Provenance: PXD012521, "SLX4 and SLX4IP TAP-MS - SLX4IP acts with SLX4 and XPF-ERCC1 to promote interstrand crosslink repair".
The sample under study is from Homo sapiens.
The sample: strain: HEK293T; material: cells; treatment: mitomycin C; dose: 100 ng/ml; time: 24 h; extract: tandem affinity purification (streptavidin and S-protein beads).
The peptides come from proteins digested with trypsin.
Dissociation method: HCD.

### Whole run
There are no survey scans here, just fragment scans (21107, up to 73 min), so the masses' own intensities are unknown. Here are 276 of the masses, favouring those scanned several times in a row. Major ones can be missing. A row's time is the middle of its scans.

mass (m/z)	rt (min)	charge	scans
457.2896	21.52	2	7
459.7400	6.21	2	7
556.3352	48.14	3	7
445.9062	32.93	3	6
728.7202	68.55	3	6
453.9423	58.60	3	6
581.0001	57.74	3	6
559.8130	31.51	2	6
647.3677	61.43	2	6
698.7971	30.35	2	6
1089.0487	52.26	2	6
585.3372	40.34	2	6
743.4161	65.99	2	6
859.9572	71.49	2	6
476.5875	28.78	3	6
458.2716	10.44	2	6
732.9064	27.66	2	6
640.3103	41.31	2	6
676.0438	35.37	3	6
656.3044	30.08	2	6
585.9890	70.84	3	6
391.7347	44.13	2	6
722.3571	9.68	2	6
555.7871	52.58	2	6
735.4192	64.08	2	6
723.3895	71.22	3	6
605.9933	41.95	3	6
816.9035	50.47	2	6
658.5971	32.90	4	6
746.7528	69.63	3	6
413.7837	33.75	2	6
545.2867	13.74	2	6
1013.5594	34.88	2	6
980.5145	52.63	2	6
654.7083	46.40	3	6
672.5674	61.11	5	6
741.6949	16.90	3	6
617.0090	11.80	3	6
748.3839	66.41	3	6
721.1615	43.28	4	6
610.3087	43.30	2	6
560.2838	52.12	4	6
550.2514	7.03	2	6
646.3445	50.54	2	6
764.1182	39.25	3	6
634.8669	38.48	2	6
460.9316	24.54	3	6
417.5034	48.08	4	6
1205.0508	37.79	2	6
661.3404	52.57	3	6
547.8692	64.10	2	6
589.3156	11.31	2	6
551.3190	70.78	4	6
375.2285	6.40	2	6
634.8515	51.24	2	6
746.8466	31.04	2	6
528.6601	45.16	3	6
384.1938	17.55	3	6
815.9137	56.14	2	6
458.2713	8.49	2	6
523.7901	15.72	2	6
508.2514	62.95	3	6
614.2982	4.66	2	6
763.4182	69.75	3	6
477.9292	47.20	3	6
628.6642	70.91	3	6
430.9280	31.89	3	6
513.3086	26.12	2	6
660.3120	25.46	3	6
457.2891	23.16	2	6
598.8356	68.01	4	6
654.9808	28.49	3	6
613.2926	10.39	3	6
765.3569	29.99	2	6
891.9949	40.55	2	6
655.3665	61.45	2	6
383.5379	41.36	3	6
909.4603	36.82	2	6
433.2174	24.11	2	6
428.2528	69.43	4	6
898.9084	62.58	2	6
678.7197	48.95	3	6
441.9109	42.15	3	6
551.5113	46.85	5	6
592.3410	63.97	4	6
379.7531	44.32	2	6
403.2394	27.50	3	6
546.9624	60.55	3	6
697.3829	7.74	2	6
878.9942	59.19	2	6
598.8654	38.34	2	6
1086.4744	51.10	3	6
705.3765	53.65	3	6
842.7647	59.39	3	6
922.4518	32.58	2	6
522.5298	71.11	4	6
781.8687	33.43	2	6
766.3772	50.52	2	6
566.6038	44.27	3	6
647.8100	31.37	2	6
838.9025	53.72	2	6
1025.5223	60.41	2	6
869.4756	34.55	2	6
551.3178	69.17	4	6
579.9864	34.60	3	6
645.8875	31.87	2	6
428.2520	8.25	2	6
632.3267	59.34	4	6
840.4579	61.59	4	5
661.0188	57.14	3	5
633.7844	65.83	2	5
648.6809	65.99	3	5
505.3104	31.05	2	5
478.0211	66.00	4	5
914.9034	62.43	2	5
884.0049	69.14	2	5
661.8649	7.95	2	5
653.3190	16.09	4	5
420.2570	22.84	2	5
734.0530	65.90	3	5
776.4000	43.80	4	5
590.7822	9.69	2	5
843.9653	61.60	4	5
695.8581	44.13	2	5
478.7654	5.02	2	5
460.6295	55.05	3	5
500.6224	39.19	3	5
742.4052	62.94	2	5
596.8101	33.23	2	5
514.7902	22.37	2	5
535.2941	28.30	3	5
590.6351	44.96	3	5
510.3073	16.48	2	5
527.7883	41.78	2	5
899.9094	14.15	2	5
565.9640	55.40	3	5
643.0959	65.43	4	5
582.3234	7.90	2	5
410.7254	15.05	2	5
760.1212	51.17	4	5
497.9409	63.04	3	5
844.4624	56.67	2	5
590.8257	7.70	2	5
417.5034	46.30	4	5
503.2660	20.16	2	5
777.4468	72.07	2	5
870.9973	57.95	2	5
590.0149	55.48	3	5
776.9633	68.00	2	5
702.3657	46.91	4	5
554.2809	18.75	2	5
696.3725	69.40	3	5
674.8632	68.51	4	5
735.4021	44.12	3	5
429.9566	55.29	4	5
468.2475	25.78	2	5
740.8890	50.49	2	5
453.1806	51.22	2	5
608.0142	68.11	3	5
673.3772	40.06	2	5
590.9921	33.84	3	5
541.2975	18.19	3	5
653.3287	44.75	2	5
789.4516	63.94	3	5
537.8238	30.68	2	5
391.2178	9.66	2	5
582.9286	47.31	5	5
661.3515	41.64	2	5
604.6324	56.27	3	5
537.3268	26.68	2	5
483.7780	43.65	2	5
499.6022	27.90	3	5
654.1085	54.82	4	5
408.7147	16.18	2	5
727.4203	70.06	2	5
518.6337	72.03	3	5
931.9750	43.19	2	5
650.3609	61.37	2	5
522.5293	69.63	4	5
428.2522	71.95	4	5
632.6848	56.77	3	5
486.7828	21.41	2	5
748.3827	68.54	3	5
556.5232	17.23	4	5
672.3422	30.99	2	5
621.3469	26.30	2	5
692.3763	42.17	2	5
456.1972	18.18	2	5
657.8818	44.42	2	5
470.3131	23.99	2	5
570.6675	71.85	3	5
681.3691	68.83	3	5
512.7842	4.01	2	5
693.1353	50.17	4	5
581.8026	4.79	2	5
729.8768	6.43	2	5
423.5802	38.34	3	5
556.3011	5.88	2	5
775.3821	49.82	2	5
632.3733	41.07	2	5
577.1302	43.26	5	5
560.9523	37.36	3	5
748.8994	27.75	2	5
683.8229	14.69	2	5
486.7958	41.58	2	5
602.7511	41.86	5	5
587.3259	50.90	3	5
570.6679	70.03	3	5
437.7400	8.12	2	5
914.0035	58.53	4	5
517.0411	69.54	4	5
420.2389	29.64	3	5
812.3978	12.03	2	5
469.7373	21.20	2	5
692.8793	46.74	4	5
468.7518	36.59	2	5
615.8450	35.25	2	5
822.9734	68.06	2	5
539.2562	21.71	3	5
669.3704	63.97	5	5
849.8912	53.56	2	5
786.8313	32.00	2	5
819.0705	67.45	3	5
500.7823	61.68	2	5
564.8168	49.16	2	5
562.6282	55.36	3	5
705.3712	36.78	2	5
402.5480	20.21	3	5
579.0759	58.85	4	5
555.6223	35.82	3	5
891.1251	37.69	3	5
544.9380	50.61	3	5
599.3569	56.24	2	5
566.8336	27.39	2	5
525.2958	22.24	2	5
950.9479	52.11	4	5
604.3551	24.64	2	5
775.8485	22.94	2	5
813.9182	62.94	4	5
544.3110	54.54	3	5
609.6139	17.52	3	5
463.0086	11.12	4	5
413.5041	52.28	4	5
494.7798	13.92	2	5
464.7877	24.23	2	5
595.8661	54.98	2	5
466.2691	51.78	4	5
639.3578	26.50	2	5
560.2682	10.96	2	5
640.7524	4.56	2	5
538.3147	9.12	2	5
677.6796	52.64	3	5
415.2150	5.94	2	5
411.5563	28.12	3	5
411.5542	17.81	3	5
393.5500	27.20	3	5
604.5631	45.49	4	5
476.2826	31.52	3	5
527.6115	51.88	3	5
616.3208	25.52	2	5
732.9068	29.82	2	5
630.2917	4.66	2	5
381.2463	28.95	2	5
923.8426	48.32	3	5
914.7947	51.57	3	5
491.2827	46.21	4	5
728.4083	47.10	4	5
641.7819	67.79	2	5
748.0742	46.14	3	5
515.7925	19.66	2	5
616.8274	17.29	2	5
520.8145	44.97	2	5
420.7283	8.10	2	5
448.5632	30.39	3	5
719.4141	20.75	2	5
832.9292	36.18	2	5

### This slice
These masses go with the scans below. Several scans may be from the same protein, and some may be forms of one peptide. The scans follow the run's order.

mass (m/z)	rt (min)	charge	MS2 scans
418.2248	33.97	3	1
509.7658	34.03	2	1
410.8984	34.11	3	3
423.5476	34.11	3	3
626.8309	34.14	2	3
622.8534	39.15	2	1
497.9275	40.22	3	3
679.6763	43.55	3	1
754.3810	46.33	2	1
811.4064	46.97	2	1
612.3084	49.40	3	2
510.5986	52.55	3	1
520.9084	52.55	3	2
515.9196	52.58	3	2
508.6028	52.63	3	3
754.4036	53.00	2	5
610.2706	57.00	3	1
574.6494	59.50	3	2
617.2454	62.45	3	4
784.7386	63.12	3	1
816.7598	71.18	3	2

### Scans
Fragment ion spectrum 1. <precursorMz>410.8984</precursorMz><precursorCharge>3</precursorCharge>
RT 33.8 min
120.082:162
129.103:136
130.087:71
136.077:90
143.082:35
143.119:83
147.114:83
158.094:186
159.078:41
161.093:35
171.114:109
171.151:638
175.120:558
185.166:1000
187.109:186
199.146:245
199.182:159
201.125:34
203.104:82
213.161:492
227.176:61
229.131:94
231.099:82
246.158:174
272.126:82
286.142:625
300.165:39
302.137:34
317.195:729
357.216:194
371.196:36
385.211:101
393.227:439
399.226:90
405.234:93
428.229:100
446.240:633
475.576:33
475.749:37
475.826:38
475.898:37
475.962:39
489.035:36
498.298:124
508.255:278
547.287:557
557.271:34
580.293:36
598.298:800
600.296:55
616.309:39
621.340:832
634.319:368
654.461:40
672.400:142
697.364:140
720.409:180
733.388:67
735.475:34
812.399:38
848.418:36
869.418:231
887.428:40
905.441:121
Ions assigned:
175.120 y1 +R
246.158 y2 +A
317.195 y3 +A
446.240 y4 +E
547.287 y5 +T
634.319 y6 +S
733.388 y7 +V
848.418 y8 +D
905.441 y9 +G
213.161 b2 +VL
498.298 b5 +LGD
158.094 y1-NH3
229.131 y2-NH3
428.229 y4-H2O
616.309 y6-H2O
887.428 y9-H2O
185.166 a2
143.082 internal AA
143.119 internal LG-CO
171.114 internal LG
187.109 internal VS
199.182 internal LL-CO
203.104 internal TE-CO
227.176 internal LL
231.099 internal TE
272.126 internal GDV
286.142 internal LGD
302.137 internal DVS
385.211 internal LGDV
399.226 internal LLGD
Assignment: VLLGDVSTEAAR
Probability: 99%
Protein: Structure-specific endonuclease subunit SLX4 (SLX4, Q8IY92)

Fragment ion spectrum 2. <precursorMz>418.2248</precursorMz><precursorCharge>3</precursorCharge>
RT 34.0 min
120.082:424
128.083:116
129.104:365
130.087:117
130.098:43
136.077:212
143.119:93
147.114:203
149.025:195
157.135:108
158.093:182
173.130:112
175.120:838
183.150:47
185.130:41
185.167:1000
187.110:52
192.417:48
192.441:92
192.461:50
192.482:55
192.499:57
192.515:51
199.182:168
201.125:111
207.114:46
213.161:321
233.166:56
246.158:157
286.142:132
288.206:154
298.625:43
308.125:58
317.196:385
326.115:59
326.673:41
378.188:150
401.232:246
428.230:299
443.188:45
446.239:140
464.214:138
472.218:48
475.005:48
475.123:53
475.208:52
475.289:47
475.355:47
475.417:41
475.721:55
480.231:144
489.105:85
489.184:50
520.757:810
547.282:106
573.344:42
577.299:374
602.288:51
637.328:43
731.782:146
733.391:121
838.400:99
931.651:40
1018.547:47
Against scan 1, this peptide measures about 21.98 Da heavier. Shared peaks include scan 1's b2, y1, y2, y3, y4, y5 and y7.
Ions assigned:
175.120 y1 +R
246.158 y2 +A
317.196 y3 +A
446.239 y4 +E
547.282 y5 +T
733.391 y7 +VS
464.214 y9++ +GD[+21.9819]
520.757 y10++ +L
577.299 y11++ +L
213.161 b2 +VL
158.093 y1-NH3
428.230 y4-H2O
185.167 a2
187.110 internal VS
308.125 internal LGD[+21.9819]
Assignment: VLLGDVSTEAAR + a sodium ion in place of a proton (+21.982 Da) (site open)
Probability: 90%
Protein: Structure-specific endonuclease subunit SLX4 (SLX4, Q8IY92)

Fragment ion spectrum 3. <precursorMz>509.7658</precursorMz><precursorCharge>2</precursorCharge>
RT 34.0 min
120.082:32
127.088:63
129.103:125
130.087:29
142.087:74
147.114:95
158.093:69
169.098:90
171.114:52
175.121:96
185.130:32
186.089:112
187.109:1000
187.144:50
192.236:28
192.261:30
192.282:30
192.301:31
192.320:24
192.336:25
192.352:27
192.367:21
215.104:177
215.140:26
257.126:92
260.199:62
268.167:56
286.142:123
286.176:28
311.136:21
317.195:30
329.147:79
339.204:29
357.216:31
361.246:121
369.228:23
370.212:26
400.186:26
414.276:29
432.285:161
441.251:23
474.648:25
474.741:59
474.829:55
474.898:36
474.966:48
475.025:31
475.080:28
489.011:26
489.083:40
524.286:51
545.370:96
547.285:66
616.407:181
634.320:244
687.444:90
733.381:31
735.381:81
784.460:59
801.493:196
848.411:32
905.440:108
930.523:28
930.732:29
Relative to scan 1, the neutral mass is about 212.16 Da lighter. The peaks in common include that scan's y1, y3, y5, y6, y7, y8 and y9. Moved by the same mass: that scan's b5 to 286.142 (b3 here).
Ions assigned:
175.121 y1 +R
317.195 y3 +AA
547.285 y5 +TE
634.320 y6 +S
733.381 y7 +V
848.411 y8 +D
905.440 y9 +G
171.114 b2 +LG
286.142 b3 +D
158.093 y1-NH3
Assignment: LGDVSTEAAR
Probability: 99%
Protein: Structure-specific endonuclease subunit SLX4 (SLX4, Q8IY92)

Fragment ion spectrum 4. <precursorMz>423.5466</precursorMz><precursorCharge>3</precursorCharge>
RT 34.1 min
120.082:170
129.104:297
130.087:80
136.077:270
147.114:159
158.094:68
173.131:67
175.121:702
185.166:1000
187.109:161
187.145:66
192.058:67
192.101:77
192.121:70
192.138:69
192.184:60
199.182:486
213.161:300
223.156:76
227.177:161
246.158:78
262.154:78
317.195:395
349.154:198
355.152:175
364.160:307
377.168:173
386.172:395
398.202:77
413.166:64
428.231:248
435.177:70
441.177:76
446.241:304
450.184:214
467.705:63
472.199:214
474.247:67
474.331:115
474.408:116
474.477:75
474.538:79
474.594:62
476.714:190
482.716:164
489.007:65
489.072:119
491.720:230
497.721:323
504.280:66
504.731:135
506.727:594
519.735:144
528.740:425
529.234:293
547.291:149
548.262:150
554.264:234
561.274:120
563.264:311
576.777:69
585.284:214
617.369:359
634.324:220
Compared with scan 1, the neutral mass is about 37.94 Da heavier. Shared peaks include scan 1's b2, y1, y2, y3, y4, y5 and y6.
Ions assigned:
175.121 y1 +R
246.158 y2 +A
317.195 y3 +A
446.241 y4 +E
547.291 y5 +T
634.324 y6 +S
472.199 y9++ +GD[+37.9469]V
528.740 y10++ +L
585.284 y11++ +L
213.161 b2 +VL
158.094 y1-NH3
428.231 y4-H2O
435.177 y8-NH3++
519.735 y10-H2O++
576.777 y11-NH3++
185.166 a2
Assignment: VLLGDVSTEAAR + a calcium ion in place of two protons (+37.947 Da) (site open)
Probability: 90%
Protein: Structure-specific endonuclease subunit SLX4 (SLX4, Q8IY92)

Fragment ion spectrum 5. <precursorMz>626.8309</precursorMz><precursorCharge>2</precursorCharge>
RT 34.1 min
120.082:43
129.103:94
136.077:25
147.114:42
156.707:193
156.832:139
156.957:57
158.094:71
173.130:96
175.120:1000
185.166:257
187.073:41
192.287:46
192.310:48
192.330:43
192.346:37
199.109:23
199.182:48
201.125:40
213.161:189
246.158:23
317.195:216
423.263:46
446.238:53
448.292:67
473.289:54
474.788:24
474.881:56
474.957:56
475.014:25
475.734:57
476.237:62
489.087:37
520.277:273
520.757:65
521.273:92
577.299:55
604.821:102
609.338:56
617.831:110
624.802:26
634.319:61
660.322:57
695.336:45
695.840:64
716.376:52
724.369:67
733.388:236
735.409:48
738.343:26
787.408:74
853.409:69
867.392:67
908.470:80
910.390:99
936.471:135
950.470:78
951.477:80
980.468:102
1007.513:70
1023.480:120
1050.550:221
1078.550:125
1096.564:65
Same neutral mass as scan 2, in a different charge state and at about the same time. The peaks in common include scan 2's b2, y1, y2, y3, y4, y7, y10++ and y11++.
Ions assigned:
175.120 y1 +R
246.158 y2 +A
317.195 y3 +A
446.238 y4 +E
634.319 y6 +ST
733.388 y7 +V
520.757 y10++ +LGD[+21.9819]
577.299 y11++ +L
213.161 b2 +VL
520.277 b5 +LGD[+21.9819]
936.471 b9
1007.513 b10 +A
1078.550 b11 +A
158.094 y1-NH3
910.390 y9-NH3
1023.480 y10-NH3
185.166 a2
908.470 a9
1050.550 a11
617.831 parent-H2O++
Assignment: VLLGDVSTEAAR, carrying a sodium ion in place of a proton (+21.982 Da) at an undetermined site
Probability: 90%
Protein: Structure-specific endonuclease subunit SLX4 (SLX4, Q8IY92)

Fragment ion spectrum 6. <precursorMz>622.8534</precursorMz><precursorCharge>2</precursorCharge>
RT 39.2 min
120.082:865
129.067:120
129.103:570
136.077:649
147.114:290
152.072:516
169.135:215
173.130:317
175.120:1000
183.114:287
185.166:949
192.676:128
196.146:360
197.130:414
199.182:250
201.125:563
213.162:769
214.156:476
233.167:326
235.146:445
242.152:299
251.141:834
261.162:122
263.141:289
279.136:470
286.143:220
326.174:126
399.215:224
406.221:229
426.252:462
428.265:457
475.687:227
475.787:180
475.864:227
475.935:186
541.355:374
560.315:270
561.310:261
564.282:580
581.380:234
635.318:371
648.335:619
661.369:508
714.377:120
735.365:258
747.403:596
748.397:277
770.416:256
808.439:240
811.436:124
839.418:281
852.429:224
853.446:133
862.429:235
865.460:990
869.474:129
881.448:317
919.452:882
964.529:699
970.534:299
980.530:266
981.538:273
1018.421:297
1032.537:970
Compared with scan 1, this peptide measures about 14.02 Da heavier. The peaks in common include that scan's b2 and y1. Shifted by that mass: scan 1's y5 to 561.310, y6 to 648.335, y7 to 747.403, y8 to 862.429, y9 to 919.452.
Ions assigned:
175.120 y1 +R
561.310 y5
648.335 y6 +S
747.403 y7 +V
862.429 y8 +D
919.452 y9 +G
1032.537 y10 +L
213.162 b2 +VL
981.538 b10-H2O
185.166 a2
286.143 internal LGD
Assignment: VLLGDVSTE[+14.0157]AAR
Probability: 85%
Next best: something else (confidence 15%)
Protein: Structure-specific endonuclease subunit SLX4 (SLX4, Q8IY92)

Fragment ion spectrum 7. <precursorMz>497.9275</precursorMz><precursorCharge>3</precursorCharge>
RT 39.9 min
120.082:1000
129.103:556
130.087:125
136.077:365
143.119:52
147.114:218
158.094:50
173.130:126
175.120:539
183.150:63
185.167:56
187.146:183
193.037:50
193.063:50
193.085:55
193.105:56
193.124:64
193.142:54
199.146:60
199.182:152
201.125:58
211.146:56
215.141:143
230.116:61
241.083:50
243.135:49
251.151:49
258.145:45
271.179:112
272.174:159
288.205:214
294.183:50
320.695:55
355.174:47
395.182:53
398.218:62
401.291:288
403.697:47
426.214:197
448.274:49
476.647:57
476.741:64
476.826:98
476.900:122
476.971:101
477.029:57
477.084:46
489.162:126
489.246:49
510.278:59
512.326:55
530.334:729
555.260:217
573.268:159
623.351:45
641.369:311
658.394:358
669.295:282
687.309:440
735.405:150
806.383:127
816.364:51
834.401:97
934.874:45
Ions assigned:
175.120 y1 +R
288.205 y2 +L
401.291 y3 +L
530.334 y4 +E
658.394 y5 +Q
573.268 b5
687.309 b6 +N
158.094 y1-NH3
271.179 y2-NH3
512.326 y4-H2O
641.369 y5-NH3
320.695 y5-H2O++
355.174 b3-H2O
426.214 b4-H2O
555.260 b5-H2O
669.295 b6-H2O
816.364 b7-H2O
215.141 internal EL-CO
243.135 internal EL
120.082 immonium F
Assignment: ESRAENFQELLR
Probability: 99%
Protein: Structure-specific endonuclease subunit SLX4 (SLX4, Q8IY92)

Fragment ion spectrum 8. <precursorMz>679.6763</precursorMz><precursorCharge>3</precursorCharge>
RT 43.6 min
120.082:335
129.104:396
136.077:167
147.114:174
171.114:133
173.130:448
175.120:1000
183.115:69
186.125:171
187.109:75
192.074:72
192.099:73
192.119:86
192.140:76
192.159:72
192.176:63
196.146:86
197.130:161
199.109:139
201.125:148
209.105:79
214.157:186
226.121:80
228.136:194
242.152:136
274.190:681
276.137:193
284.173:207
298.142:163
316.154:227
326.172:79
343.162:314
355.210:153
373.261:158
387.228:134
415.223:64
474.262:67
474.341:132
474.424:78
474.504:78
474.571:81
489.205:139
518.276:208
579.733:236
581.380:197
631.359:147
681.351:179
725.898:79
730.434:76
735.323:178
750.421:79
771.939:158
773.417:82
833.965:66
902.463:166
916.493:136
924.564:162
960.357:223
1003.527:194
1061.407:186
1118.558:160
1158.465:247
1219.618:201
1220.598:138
Ions assigned:
147.114 y1 +K
284.173 y2 +H
355.210 y3 +A
518.276 y4 +Y
631.359 y5 +L
730.434 y6 +V
916.493 y8 +GE
1003.527 y9 +S
1118.558 y10 +D
1219.618 y11 +T
201.125 b2 +LS
316.154 b3 +D
415.223 b4 +V
129.104 y1-H2O
183.115 b2-H2O
298.142 b3-H2O
173.130 a2
387.228 a4
343.162 internal DVQ
120.082 immonium F
136.077 immonium Y
Assignment: LSDVQFQTDSGEVLYAHK
Probability: 99%
Protein: Structure-specific endonuclease subunit SLX4 (SLX4, Q8IY92)

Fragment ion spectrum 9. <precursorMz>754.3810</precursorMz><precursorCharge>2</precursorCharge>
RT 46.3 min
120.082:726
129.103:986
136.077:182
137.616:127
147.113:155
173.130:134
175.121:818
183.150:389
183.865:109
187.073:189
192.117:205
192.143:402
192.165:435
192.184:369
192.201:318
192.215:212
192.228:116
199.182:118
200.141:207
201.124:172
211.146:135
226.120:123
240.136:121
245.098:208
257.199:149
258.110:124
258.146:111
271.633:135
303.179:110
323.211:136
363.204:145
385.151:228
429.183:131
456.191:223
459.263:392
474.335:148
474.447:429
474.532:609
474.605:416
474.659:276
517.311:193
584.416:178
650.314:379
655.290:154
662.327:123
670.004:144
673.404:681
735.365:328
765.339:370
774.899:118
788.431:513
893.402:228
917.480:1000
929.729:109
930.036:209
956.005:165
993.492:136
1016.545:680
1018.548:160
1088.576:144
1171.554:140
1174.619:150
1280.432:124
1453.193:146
Ions assigned:
175.121 y1 +R
303.179 y2 +Q
517.311 y4 +LT
673.404 y6 +GV
788.431 y7 +D
917.480 y8 +E
1016.545 y9 +V
1174.619 y11 +SA
187.073 b2 +EG
240.136 internal SAV-H2O
258.146 internal SAV
120.082 immonium F
Assignment: EGFSAVEDGVLTQR
Probability: 99%
Protein: Structure-specific endonuclease subunit SLX4 (SLX4, Q8IY92)

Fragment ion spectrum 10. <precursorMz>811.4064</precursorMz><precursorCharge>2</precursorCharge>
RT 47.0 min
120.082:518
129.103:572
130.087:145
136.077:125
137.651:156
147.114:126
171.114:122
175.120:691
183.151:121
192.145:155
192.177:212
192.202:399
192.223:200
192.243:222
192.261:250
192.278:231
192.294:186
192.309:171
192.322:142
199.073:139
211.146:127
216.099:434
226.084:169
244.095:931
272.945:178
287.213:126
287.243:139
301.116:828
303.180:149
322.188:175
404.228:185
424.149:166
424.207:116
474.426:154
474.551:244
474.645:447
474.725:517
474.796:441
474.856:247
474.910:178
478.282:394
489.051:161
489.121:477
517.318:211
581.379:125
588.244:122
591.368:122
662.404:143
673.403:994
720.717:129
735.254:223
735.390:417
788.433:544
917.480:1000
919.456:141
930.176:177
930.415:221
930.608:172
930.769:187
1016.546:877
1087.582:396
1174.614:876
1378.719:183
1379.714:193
Against scan 9, the neutral mass is about 114.05 Da heavier. The peaks in common include that scan's y1, y2, y4, y6, y7, y8, y9 and y11. Moved by the same mass: that scan's b2 to 301.116 (b3 here).
Ions assigned:
175.120 y1 +R
303.180 y2 +Q
404.228 y3 +T
517.318 y4 +L
673.403 y6 +GV
788.433 y7 +D
917.480 y8 +E
1016.546 y9 +V
1087.582 y10 +A
1174.614 y11 +S
1378.719 y13 +GF
244.095 b2 +NE
301.116 b3 +G
226.084 b2-H2O
588.244 b6-H2O
216.099 a2
171.114 internal AV
120.082 immonium F
1379.714 y13 M+1
Assignment: NEGFSAVEDGVLTQR
Probability: 99%
Protein: Structure-specific endonuclease subunit SLX4 (SLX4, Q8IY92)

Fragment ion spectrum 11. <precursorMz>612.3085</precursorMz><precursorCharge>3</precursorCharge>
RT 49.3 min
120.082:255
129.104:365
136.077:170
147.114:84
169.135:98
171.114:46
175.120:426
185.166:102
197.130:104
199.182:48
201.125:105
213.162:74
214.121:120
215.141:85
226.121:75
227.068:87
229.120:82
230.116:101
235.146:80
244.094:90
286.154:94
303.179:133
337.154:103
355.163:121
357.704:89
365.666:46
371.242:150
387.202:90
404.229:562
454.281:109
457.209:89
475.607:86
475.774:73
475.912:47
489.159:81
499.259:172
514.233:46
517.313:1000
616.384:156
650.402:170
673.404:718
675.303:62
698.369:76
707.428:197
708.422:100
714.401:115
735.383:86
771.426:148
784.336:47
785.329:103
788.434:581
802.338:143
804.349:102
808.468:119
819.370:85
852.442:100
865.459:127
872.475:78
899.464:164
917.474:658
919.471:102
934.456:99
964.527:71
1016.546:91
Relative to scan 10, this peptide measures about 213.11 Da heavier. Recurring here: that scan's y1, y2, y3, y4, y6, y7, y8 and y9. Moved by the same mass: scan 10's b2 to 457.209 (b4 here), b3 to 514.233 (b5 here).
Ions assigned:
175.120 y1 +R
303.179 y2 +Q
404.229 y3 +T
517.313 y4 +L
616.384 y5 +V
673.404 y6 +G
788.434 y7 +D
917.474 y8 +E
1016.546 y9 +V
214.121 b2 +VN
457.209 b4 +NE
514.233 b5 +G
819.370 b8 +FSA
286.154 y2-NH3
387.202 y3-NH3
899.464 y8-H2O
802.338 b8-NH3
171.114 internal AV
185.166 internal VL-CO
197.130 internal LT-H2O
201.125 internal VE-CO
213.162 internal VL
215.141 internal LT
229.120 internal VE
230.116 internal TQ
244.094 internal NE
120.082 immonium F
Assignment: VNNEGFSAVEDGVLTQR
Probability: 99%
Protein: Structure-specific endonuclease subunit SLX4 (SLX4, Q8IY92)

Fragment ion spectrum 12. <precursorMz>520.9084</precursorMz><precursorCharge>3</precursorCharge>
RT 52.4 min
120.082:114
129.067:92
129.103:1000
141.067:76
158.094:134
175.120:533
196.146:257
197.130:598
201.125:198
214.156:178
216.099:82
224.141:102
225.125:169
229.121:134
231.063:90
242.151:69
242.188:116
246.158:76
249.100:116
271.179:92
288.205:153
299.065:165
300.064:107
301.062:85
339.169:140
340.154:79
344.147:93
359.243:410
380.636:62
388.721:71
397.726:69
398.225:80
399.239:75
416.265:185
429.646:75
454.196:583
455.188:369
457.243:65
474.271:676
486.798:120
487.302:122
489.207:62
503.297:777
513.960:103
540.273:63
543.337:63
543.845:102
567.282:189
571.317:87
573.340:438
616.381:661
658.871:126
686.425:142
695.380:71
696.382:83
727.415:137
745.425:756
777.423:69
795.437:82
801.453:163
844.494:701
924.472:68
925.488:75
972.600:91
Ions assigned:
175.120 y1 +R
246.158 y2 +A
359.243 y3 +L
474.271 y4 +D
573.340 y5 +V
686.425 y6 +L
801.453 y7 +D
380.636 b6++
158.094 y1-NH3
457.243 y4-NH3
Assignment: EHQALQDLVDLAR + an iron(III) ion in place of three protons (+52.911 Da) (site open)
Probability: 90%
Protein: Structure-specific endonuclease subunit SLX4 (SLX4, Q8IY92)

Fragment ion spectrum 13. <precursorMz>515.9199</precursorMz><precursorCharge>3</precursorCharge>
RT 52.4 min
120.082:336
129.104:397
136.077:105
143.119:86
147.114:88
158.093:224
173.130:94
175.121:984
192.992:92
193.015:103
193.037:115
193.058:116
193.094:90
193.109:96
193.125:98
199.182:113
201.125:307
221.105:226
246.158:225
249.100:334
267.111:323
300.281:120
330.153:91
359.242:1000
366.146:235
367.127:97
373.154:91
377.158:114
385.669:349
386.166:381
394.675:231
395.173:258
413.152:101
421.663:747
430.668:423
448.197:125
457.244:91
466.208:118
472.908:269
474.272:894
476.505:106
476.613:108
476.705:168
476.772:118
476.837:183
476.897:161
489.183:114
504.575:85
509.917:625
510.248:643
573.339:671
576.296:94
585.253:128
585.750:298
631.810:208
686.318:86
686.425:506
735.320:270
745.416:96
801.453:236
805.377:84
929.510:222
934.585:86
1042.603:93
Ions assigned: no ion series assigned
Assignment: unknown

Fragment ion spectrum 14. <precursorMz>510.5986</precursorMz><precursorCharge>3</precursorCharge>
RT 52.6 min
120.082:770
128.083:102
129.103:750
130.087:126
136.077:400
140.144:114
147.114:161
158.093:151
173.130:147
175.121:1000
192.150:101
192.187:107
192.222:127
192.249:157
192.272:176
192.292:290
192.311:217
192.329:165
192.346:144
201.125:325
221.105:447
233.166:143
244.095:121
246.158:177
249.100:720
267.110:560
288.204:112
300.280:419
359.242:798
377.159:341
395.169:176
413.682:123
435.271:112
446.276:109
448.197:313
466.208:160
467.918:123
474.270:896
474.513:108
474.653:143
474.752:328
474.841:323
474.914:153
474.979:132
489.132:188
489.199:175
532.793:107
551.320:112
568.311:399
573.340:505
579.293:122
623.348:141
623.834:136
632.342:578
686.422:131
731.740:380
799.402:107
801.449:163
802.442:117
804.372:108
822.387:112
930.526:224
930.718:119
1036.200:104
Compared with scan 12, this peptide measures about 30.93 Da lighter. The peaks in common include that scan's y1, y2, y3, y4, y5 and y6.
Ions assigned:
175.121 y1 +R
246.158 y2 +A
359.242 y3 +L
474.270 y4 +D
573.340 y5 +V
686.422 y6 +L
532.793 y9++ +LQD[+21.9819]
568.311 y10++ +A
632.342 y11++ +Q
267.110 b2 +EH
395.169 b3 +Q
466.208 b4 +A
579.293 b5 +L
158.093 y1-NH3
623.834 y11-NH3++
249.100 b2-H2O
377.159 b3-H2O
448.197 b4-H2O
413.682 b7-H2O++
Assignment: EHQALQDLVDLAR with a sodium ion in place of a proton (+21.982 Da); the site is not settled
Probability: 90%
Protein: Structure-specific endonuclease subunit SLX4 (SLX4, Q8IY92)

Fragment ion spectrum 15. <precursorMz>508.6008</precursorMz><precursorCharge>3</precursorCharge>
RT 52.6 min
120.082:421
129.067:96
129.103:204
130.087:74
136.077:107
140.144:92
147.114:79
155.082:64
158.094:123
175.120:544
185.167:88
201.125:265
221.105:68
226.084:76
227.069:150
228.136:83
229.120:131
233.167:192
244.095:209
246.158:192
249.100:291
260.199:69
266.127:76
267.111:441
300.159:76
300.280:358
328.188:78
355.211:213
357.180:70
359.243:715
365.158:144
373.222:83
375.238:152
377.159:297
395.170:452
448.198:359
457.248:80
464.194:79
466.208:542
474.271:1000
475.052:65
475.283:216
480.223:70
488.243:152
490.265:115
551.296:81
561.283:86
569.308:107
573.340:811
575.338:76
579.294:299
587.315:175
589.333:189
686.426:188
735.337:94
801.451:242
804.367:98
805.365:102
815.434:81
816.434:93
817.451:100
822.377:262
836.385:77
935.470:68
Ions assigned: no ion series assigned
Assignment: no reliable match

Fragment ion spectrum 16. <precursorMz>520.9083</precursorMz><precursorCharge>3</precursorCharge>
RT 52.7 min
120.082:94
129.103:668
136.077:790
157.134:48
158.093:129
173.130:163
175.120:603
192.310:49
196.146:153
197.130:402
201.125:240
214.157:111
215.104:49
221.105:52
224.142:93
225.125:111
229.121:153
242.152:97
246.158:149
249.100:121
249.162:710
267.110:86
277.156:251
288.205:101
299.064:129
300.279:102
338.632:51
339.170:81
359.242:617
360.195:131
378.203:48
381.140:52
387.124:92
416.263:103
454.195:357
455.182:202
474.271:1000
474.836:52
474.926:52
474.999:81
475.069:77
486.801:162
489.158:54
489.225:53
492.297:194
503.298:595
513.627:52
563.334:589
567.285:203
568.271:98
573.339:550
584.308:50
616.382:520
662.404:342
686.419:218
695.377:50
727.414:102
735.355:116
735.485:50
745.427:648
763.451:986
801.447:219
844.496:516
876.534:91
Same precursor as scan 12 and at about the same time. Recurring here: that scan's y1, y2, y3, y4, y5, y6 and y7.
Ions assigned:
175.120 y1 +R
246.158 y2 +A
359.242 y3 +L
474.271 y4 +D
573.339 y5 +V
686.419 y6 +L
801.447 y7 +D
158.093 y1-NH3
Assignment: EHQALQDLVDLAR with an iron(III) ion in place of three protons (+52.911 Da); the site is not settled
Probability: 90%
Protein: Structure-specific endonuclease subunit SLX4 (SLX4, Q8IY92)

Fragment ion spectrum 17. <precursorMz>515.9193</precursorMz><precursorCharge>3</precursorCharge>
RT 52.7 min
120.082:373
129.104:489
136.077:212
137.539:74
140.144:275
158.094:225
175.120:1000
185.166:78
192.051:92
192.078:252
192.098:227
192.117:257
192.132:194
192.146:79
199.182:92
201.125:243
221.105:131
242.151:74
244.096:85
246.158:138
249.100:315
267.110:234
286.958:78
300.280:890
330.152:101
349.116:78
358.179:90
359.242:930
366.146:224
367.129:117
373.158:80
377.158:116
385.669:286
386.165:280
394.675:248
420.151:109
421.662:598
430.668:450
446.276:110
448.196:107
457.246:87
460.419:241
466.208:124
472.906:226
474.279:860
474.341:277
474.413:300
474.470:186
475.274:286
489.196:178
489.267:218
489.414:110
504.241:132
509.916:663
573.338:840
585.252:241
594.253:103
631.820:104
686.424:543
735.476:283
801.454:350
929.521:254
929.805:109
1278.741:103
Ions assigned: no ion series assigned
Assignment: not identified

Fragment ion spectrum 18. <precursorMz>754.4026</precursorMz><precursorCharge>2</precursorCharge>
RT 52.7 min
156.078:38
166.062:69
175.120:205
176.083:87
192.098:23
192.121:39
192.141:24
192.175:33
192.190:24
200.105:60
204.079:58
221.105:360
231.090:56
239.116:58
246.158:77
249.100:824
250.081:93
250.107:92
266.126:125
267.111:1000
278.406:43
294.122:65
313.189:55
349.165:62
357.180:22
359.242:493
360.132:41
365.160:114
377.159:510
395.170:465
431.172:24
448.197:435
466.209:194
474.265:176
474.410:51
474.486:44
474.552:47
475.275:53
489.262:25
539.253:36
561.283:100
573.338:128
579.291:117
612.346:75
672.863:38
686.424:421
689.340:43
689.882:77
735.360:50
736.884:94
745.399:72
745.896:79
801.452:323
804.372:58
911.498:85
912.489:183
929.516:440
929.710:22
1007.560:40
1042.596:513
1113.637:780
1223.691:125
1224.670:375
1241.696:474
Relative to scan 14, the neutral mass is about 21.98 Da lighter. The peaks in common include that scan's b4, b5, y1, y2, y3, y4, y5 and y6.
Ions assigned:
175.120 y1 +R
246.158 y2 +A
359.242 y3 +L
474.265 y4 +D
573.338 y5 +V
686.424 y6 +L
801.452 y7 +D
929.516 y8 +Q
1042.596 y9 +L
1113.637 y10 +A
1241.696 y11 +Q
689.882 y12++ +H
267.111 b2 +EH
395.170 b3 +Q
466.209 b4 +A
579.291 b5 +L
911.498 y8-H2O
912.489 y8-NH3
1223.691 y11-H2O
1224.670 y11-NH3
612.346 y11-H2O++
249.100 b2-H2O
377.159 b3-H2O
448.197 b4-H2O
561.283 b5-H2O
689.340 b6-H2O
804.372 b7-H2O
239.116 a2
745.399 parent-H2O++
745.896 parent-NH3++
200.105 internal QA
266.126 internal HQ
313.189 internal QAL
357.180 internal LQD
Assignment: EHQALQDLVDLAR
Probability: 99%
Protein: Structure-specific endonuclease subunit SLX4 (SLX4, Q8IY92)

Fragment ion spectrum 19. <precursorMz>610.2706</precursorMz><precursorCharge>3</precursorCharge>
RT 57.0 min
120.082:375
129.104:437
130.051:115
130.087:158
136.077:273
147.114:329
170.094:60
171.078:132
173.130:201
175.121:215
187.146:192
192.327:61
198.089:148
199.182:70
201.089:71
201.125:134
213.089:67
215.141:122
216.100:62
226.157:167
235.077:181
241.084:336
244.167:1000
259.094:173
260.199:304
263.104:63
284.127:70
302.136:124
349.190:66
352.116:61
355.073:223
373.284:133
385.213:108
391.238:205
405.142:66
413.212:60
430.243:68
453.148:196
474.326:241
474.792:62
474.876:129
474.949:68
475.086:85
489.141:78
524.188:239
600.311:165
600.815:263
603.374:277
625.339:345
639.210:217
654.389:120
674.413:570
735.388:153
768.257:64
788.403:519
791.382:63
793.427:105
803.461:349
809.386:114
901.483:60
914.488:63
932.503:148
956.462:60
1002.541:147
Ions assigned:
147.114 y1 +K
260.199 y2 +L
373.284 y3 +L
187.146 y3++
474.326 y4 +T
603.374 y5 +E
674.413 y6 +A
803.461 y7 +E
932.503 y8 +E
235.077 b2 +SM[+15.9949]
453.148 b3 +W[+31.9898]
524.188 b4 +A
639.210 b5 +D
768.257 b6 +E
129.104 y1-H2O
130.087 y1-NH3
914.488 y8-H2O
171.078 b2-CH4SO
284.127 internal AET-H2O
302.136 internal AET
405.142 internal W[+31.9898]AD
Assignment: SM[+15.9949]W[+31.9898]ADEEEEAETLLK
Probability: 90%
Protein: Structure-specific endonuclease subunit SLX4 (SLX4, Q8IY92)

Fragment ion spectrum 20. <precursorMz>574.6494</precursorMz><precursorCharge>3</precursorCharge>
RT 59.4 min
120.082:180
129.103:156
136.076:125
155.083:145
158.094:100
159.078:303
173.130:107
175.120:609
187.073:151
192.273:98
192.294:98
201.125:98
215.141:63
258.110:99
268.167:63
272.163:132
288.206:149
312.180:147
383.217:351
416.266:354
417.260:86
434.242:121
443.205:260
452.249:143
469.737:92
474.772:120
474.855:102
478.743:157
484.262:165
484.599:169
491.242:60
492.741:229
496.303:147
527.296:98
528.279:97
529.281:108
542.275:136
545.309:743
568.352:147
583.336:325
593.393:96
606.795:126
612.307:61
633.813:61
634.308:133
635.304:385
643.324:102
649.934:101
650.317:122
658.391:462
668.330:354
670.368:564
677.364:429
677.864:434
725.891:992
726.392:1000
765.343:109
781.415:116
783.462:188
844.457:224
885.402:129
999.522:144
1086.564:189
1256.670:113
Ions assigned:
175.120 y1 +R
312.180 y2 +H
383.217 y3 +A
496.303 y4 +L
583.336 y5 +S
670.368 y6 +S
999.522 y9 +SEL
1086.564 y10 +S
1256.670 y12 +GL
677.364 y13++ +P
725.891 y14++ +P
484.262 y14+++
159.078 b2 +TG
272.163 b3 +L
158.094 y1-NH3
268.167 internal GLP
484.599 y14+++ M+1
677.864 y13++ M+1
726.392 y14++ M+1
Assignment: TGLPPGLSSELSSLAHR
Probability: 99%
Protein: Structure-specific endonuclease subunit SLX4 (SLX4, Q8IY92)

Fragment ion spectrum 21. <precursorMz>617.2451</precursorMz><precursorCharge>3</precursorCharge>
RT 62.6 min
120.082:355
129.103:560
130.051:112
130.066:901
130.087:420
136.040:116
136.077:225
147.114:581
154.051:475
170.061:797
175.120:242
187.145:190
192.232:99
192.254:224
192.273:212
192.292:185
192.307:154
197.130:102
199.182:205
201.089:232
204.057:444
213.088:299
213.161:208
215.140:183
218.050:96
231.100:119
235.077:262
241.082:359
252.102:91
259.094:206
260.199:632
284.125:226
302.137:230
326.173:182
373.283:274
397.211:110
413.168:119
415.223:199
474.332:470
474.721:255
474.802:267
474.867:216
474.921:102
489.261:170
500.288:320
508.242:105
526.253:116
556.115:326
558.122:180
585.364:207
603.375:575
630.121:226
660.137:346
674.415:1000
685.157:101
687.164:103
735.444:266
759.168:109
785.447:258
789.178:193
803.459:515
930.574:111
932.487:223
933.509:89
Compared with scan 19, the neutral mass is about 20.92 Da heavier. Recurring here: scan 19's y1, y2, y3, y3++, y4, y5, y6 and y7. Shifted by that mass: scan 19's b5 to 660.137, b6 to 789.178.
Ions assigned:
147.114 y1 +K
260.199 y2 +L
373.283 y3 +L
187.145 y3++
474.332 y4 +T
603.375 y5 +E
674.415 y6 +A
803.459 y7 +E
235.077 b2 +SM[+15.9949]
660.137 b5 +WAD[+52.9115]
789.178 b6 +E
129.103 y1-H2O
130.087 y1-NH3
585.364 y5-H2O
785.447 y7-H2O
284.125 internal AET-H2O
302.137 internal AET
415.223 internal AETL
Assignment: SM[+15.9949]WADEEEEAETLLK with an iron(III) ion in place of three protons (+52.911 Da) (unlocalised)
Probability: 90%
Protein: Structure-specific endonuclease subunit SLX4 (SLX4, Q8IY92)

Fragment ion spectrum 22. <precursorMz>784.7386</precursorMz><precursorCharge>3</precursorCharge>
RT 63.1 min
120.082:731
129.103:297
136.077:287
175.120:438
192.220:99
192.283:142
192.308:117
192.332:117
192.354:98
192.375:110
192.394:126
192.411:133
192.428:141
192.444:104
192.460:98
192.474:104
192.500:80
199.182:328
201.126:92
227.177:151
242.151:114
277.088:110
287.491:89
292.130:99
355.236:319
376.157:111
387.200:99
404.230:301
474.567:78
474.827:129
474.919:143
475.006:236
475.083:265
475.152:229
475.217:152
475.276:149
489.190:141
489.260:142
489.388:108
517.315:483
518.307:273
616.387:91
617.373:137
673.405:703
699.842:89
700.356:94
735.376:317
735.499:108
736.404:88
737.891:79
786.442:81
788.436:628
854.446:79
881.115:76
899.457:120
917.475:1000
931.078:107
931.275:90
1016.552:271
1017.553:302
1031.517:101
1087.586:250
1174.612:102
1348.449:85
Against scan 11, the neutral mass is about 517.29 Da heavier. Shared peaks include that scan's y1, y3, y4, y5, y6, y7, y8 and y9. Shifted by that mass: that scan's b5 to 1031.517 (b9 here).
Ions assigned:
175.120 y1 +R
404.230 y3 +TQ
517.315 y4 +L
616.387 y5 +V
673.405 y6 +G
788.436 y7 +D
917.475 y8 +E
1016.552 y9 +V
1087.586 y10 +A
1174.612 y11 +S
227.177 b2 +LI
355.236 b3 +Q
518.307 b4 +Y
617.373 b5 +V
1031.517 b9
387.200 y3-NH3
899.457 y8-H2O
199.182 a2
242.151 internal IQ
292.130 internal QY
120.082 immonium F
136.077 immonium Y
1017.553 y9 M+1
Assignment: LIQYVNNEGFSAVEDGVLTQR
Probability: 99%
Protein: Structure-specific endonuclease subunit SLX4 (SLX4, Q8IY92)

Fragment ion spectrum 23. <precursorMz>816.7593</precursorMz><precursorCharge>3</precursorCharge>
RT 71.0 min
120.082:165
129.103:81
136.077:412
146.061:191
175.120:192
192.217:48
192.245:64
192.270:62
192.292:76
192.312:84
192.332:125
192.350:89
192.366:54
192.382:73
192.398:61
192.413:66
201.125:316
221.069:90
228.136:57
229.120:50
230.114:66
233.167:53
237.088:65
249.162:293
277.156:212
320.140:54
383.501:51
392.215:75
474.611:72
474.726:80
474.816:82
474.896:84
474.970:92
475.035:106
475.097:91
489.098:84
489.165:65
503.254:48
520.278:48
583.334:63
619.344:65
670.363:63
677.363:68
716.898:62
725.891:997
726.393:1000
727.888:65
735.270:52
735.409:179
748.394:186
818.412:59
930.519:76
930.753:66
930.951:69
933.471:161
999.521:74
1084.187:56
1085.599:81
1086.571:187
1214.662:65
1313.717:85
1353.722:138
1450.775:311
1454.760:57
Compared with scan 20, the neutral mass is about 726.33 Da heavier. The peaks in common include that scan's y1, y5, y6, y9, y13++ and y14++.
Ions assigned:
175.120 y1 +R
583.334 y5
670.363 y6 +S
999.521 y9 +SEL
1353.722 y13
677.363 y13++
1450.775 y14 +P
725.891 y14++
277.156 b2 +YL
249.162 a2
136.077 immonium Y
726.393 y14++ M+1
Assignment: YLYTADTGLPPGLSSELSSLAHR
Probability: 90%
Protein: Structure-specific endonuclease subunit SLX4 (SLX4, Q8IY92)

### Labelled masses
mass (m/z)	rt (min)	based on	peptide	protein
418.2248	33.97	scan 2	VLLGDVSTEAAR + a sodium ion in place of a proton (+21.982 Da) (site open)	SLX4
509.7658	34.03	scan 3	LGDVSTEAAR	SLX4
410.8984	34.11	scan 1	VLLGDVSTEAAR	SLX4
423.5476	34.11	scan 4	VLLGDVSTEAAR plus a calcium ion in place of two protons (+37.947 Da), site not determined	SLX4
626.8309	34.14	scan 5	VLLGDVSTEAAR and a sodium ion in place of a proton (+21.982 Da), position not fixed by the fragments	SLX4
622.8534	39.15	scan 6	VLLGDVSTE[+14.0157]AAR	SLX4
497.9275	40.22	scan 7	ESRAENFQELLR	SLX4
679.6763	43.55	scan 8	LSDVQFQTDSGEVLYAHK	SLX4
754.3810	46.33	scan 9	EGFSAVEDGVLTQR	SLX4
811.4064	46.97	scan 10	NEGFSAVEDGVLTQR	SLX4
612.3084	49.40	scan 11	VNNEGFSAVEDGVLTQR	SLX4
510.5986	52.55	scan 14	EHQALQDLVDLAR with a sodium ion in place of a proton (+21.982 Da) (unlocalised)	SLX4
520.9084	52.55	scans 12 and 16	EHQALQDLVDLAR and an iron(III) ion in place of three protons (+52.911 Da), position not fixed by the fragments	SLX4
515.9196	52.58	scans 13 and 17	unknown	-
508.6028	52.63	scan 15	unknown	-
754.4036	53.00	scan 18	EHQALQDLVDLAR	SLX4
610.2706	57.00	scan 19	SM[+15.9949]W[+31.9898]ADEEEEAETLLK	SLX4
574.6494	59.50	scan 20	TGLPPGLSSELSSLAHR	SLX4
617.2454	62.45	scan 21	SM[+15.9949]WADEEEEAETLLK + an iron(III) ion in place of three protons (+52.911 Da) (site open)	SLX4
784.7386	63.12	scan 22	LIQYVNNEGFSAVEDGVLTQR	SLX4
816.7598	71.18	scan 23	YLYTADTGLPPGLSSELSSLAHR	SLX4

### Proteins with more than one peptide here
- Scans 1, 2, 3, 4, 5, 6, 7, 8, 9, 10, 11, 12, 14, 16, 18, 19, 20, 21, 22 and 23: 12 peptides of Structure-specific endonuclease subunit SLX4 (SLX4, Q8IY92). These scans cover residues 608-620, 690-707, 717-749, 754-776 and 809-835 of its 1834 residues.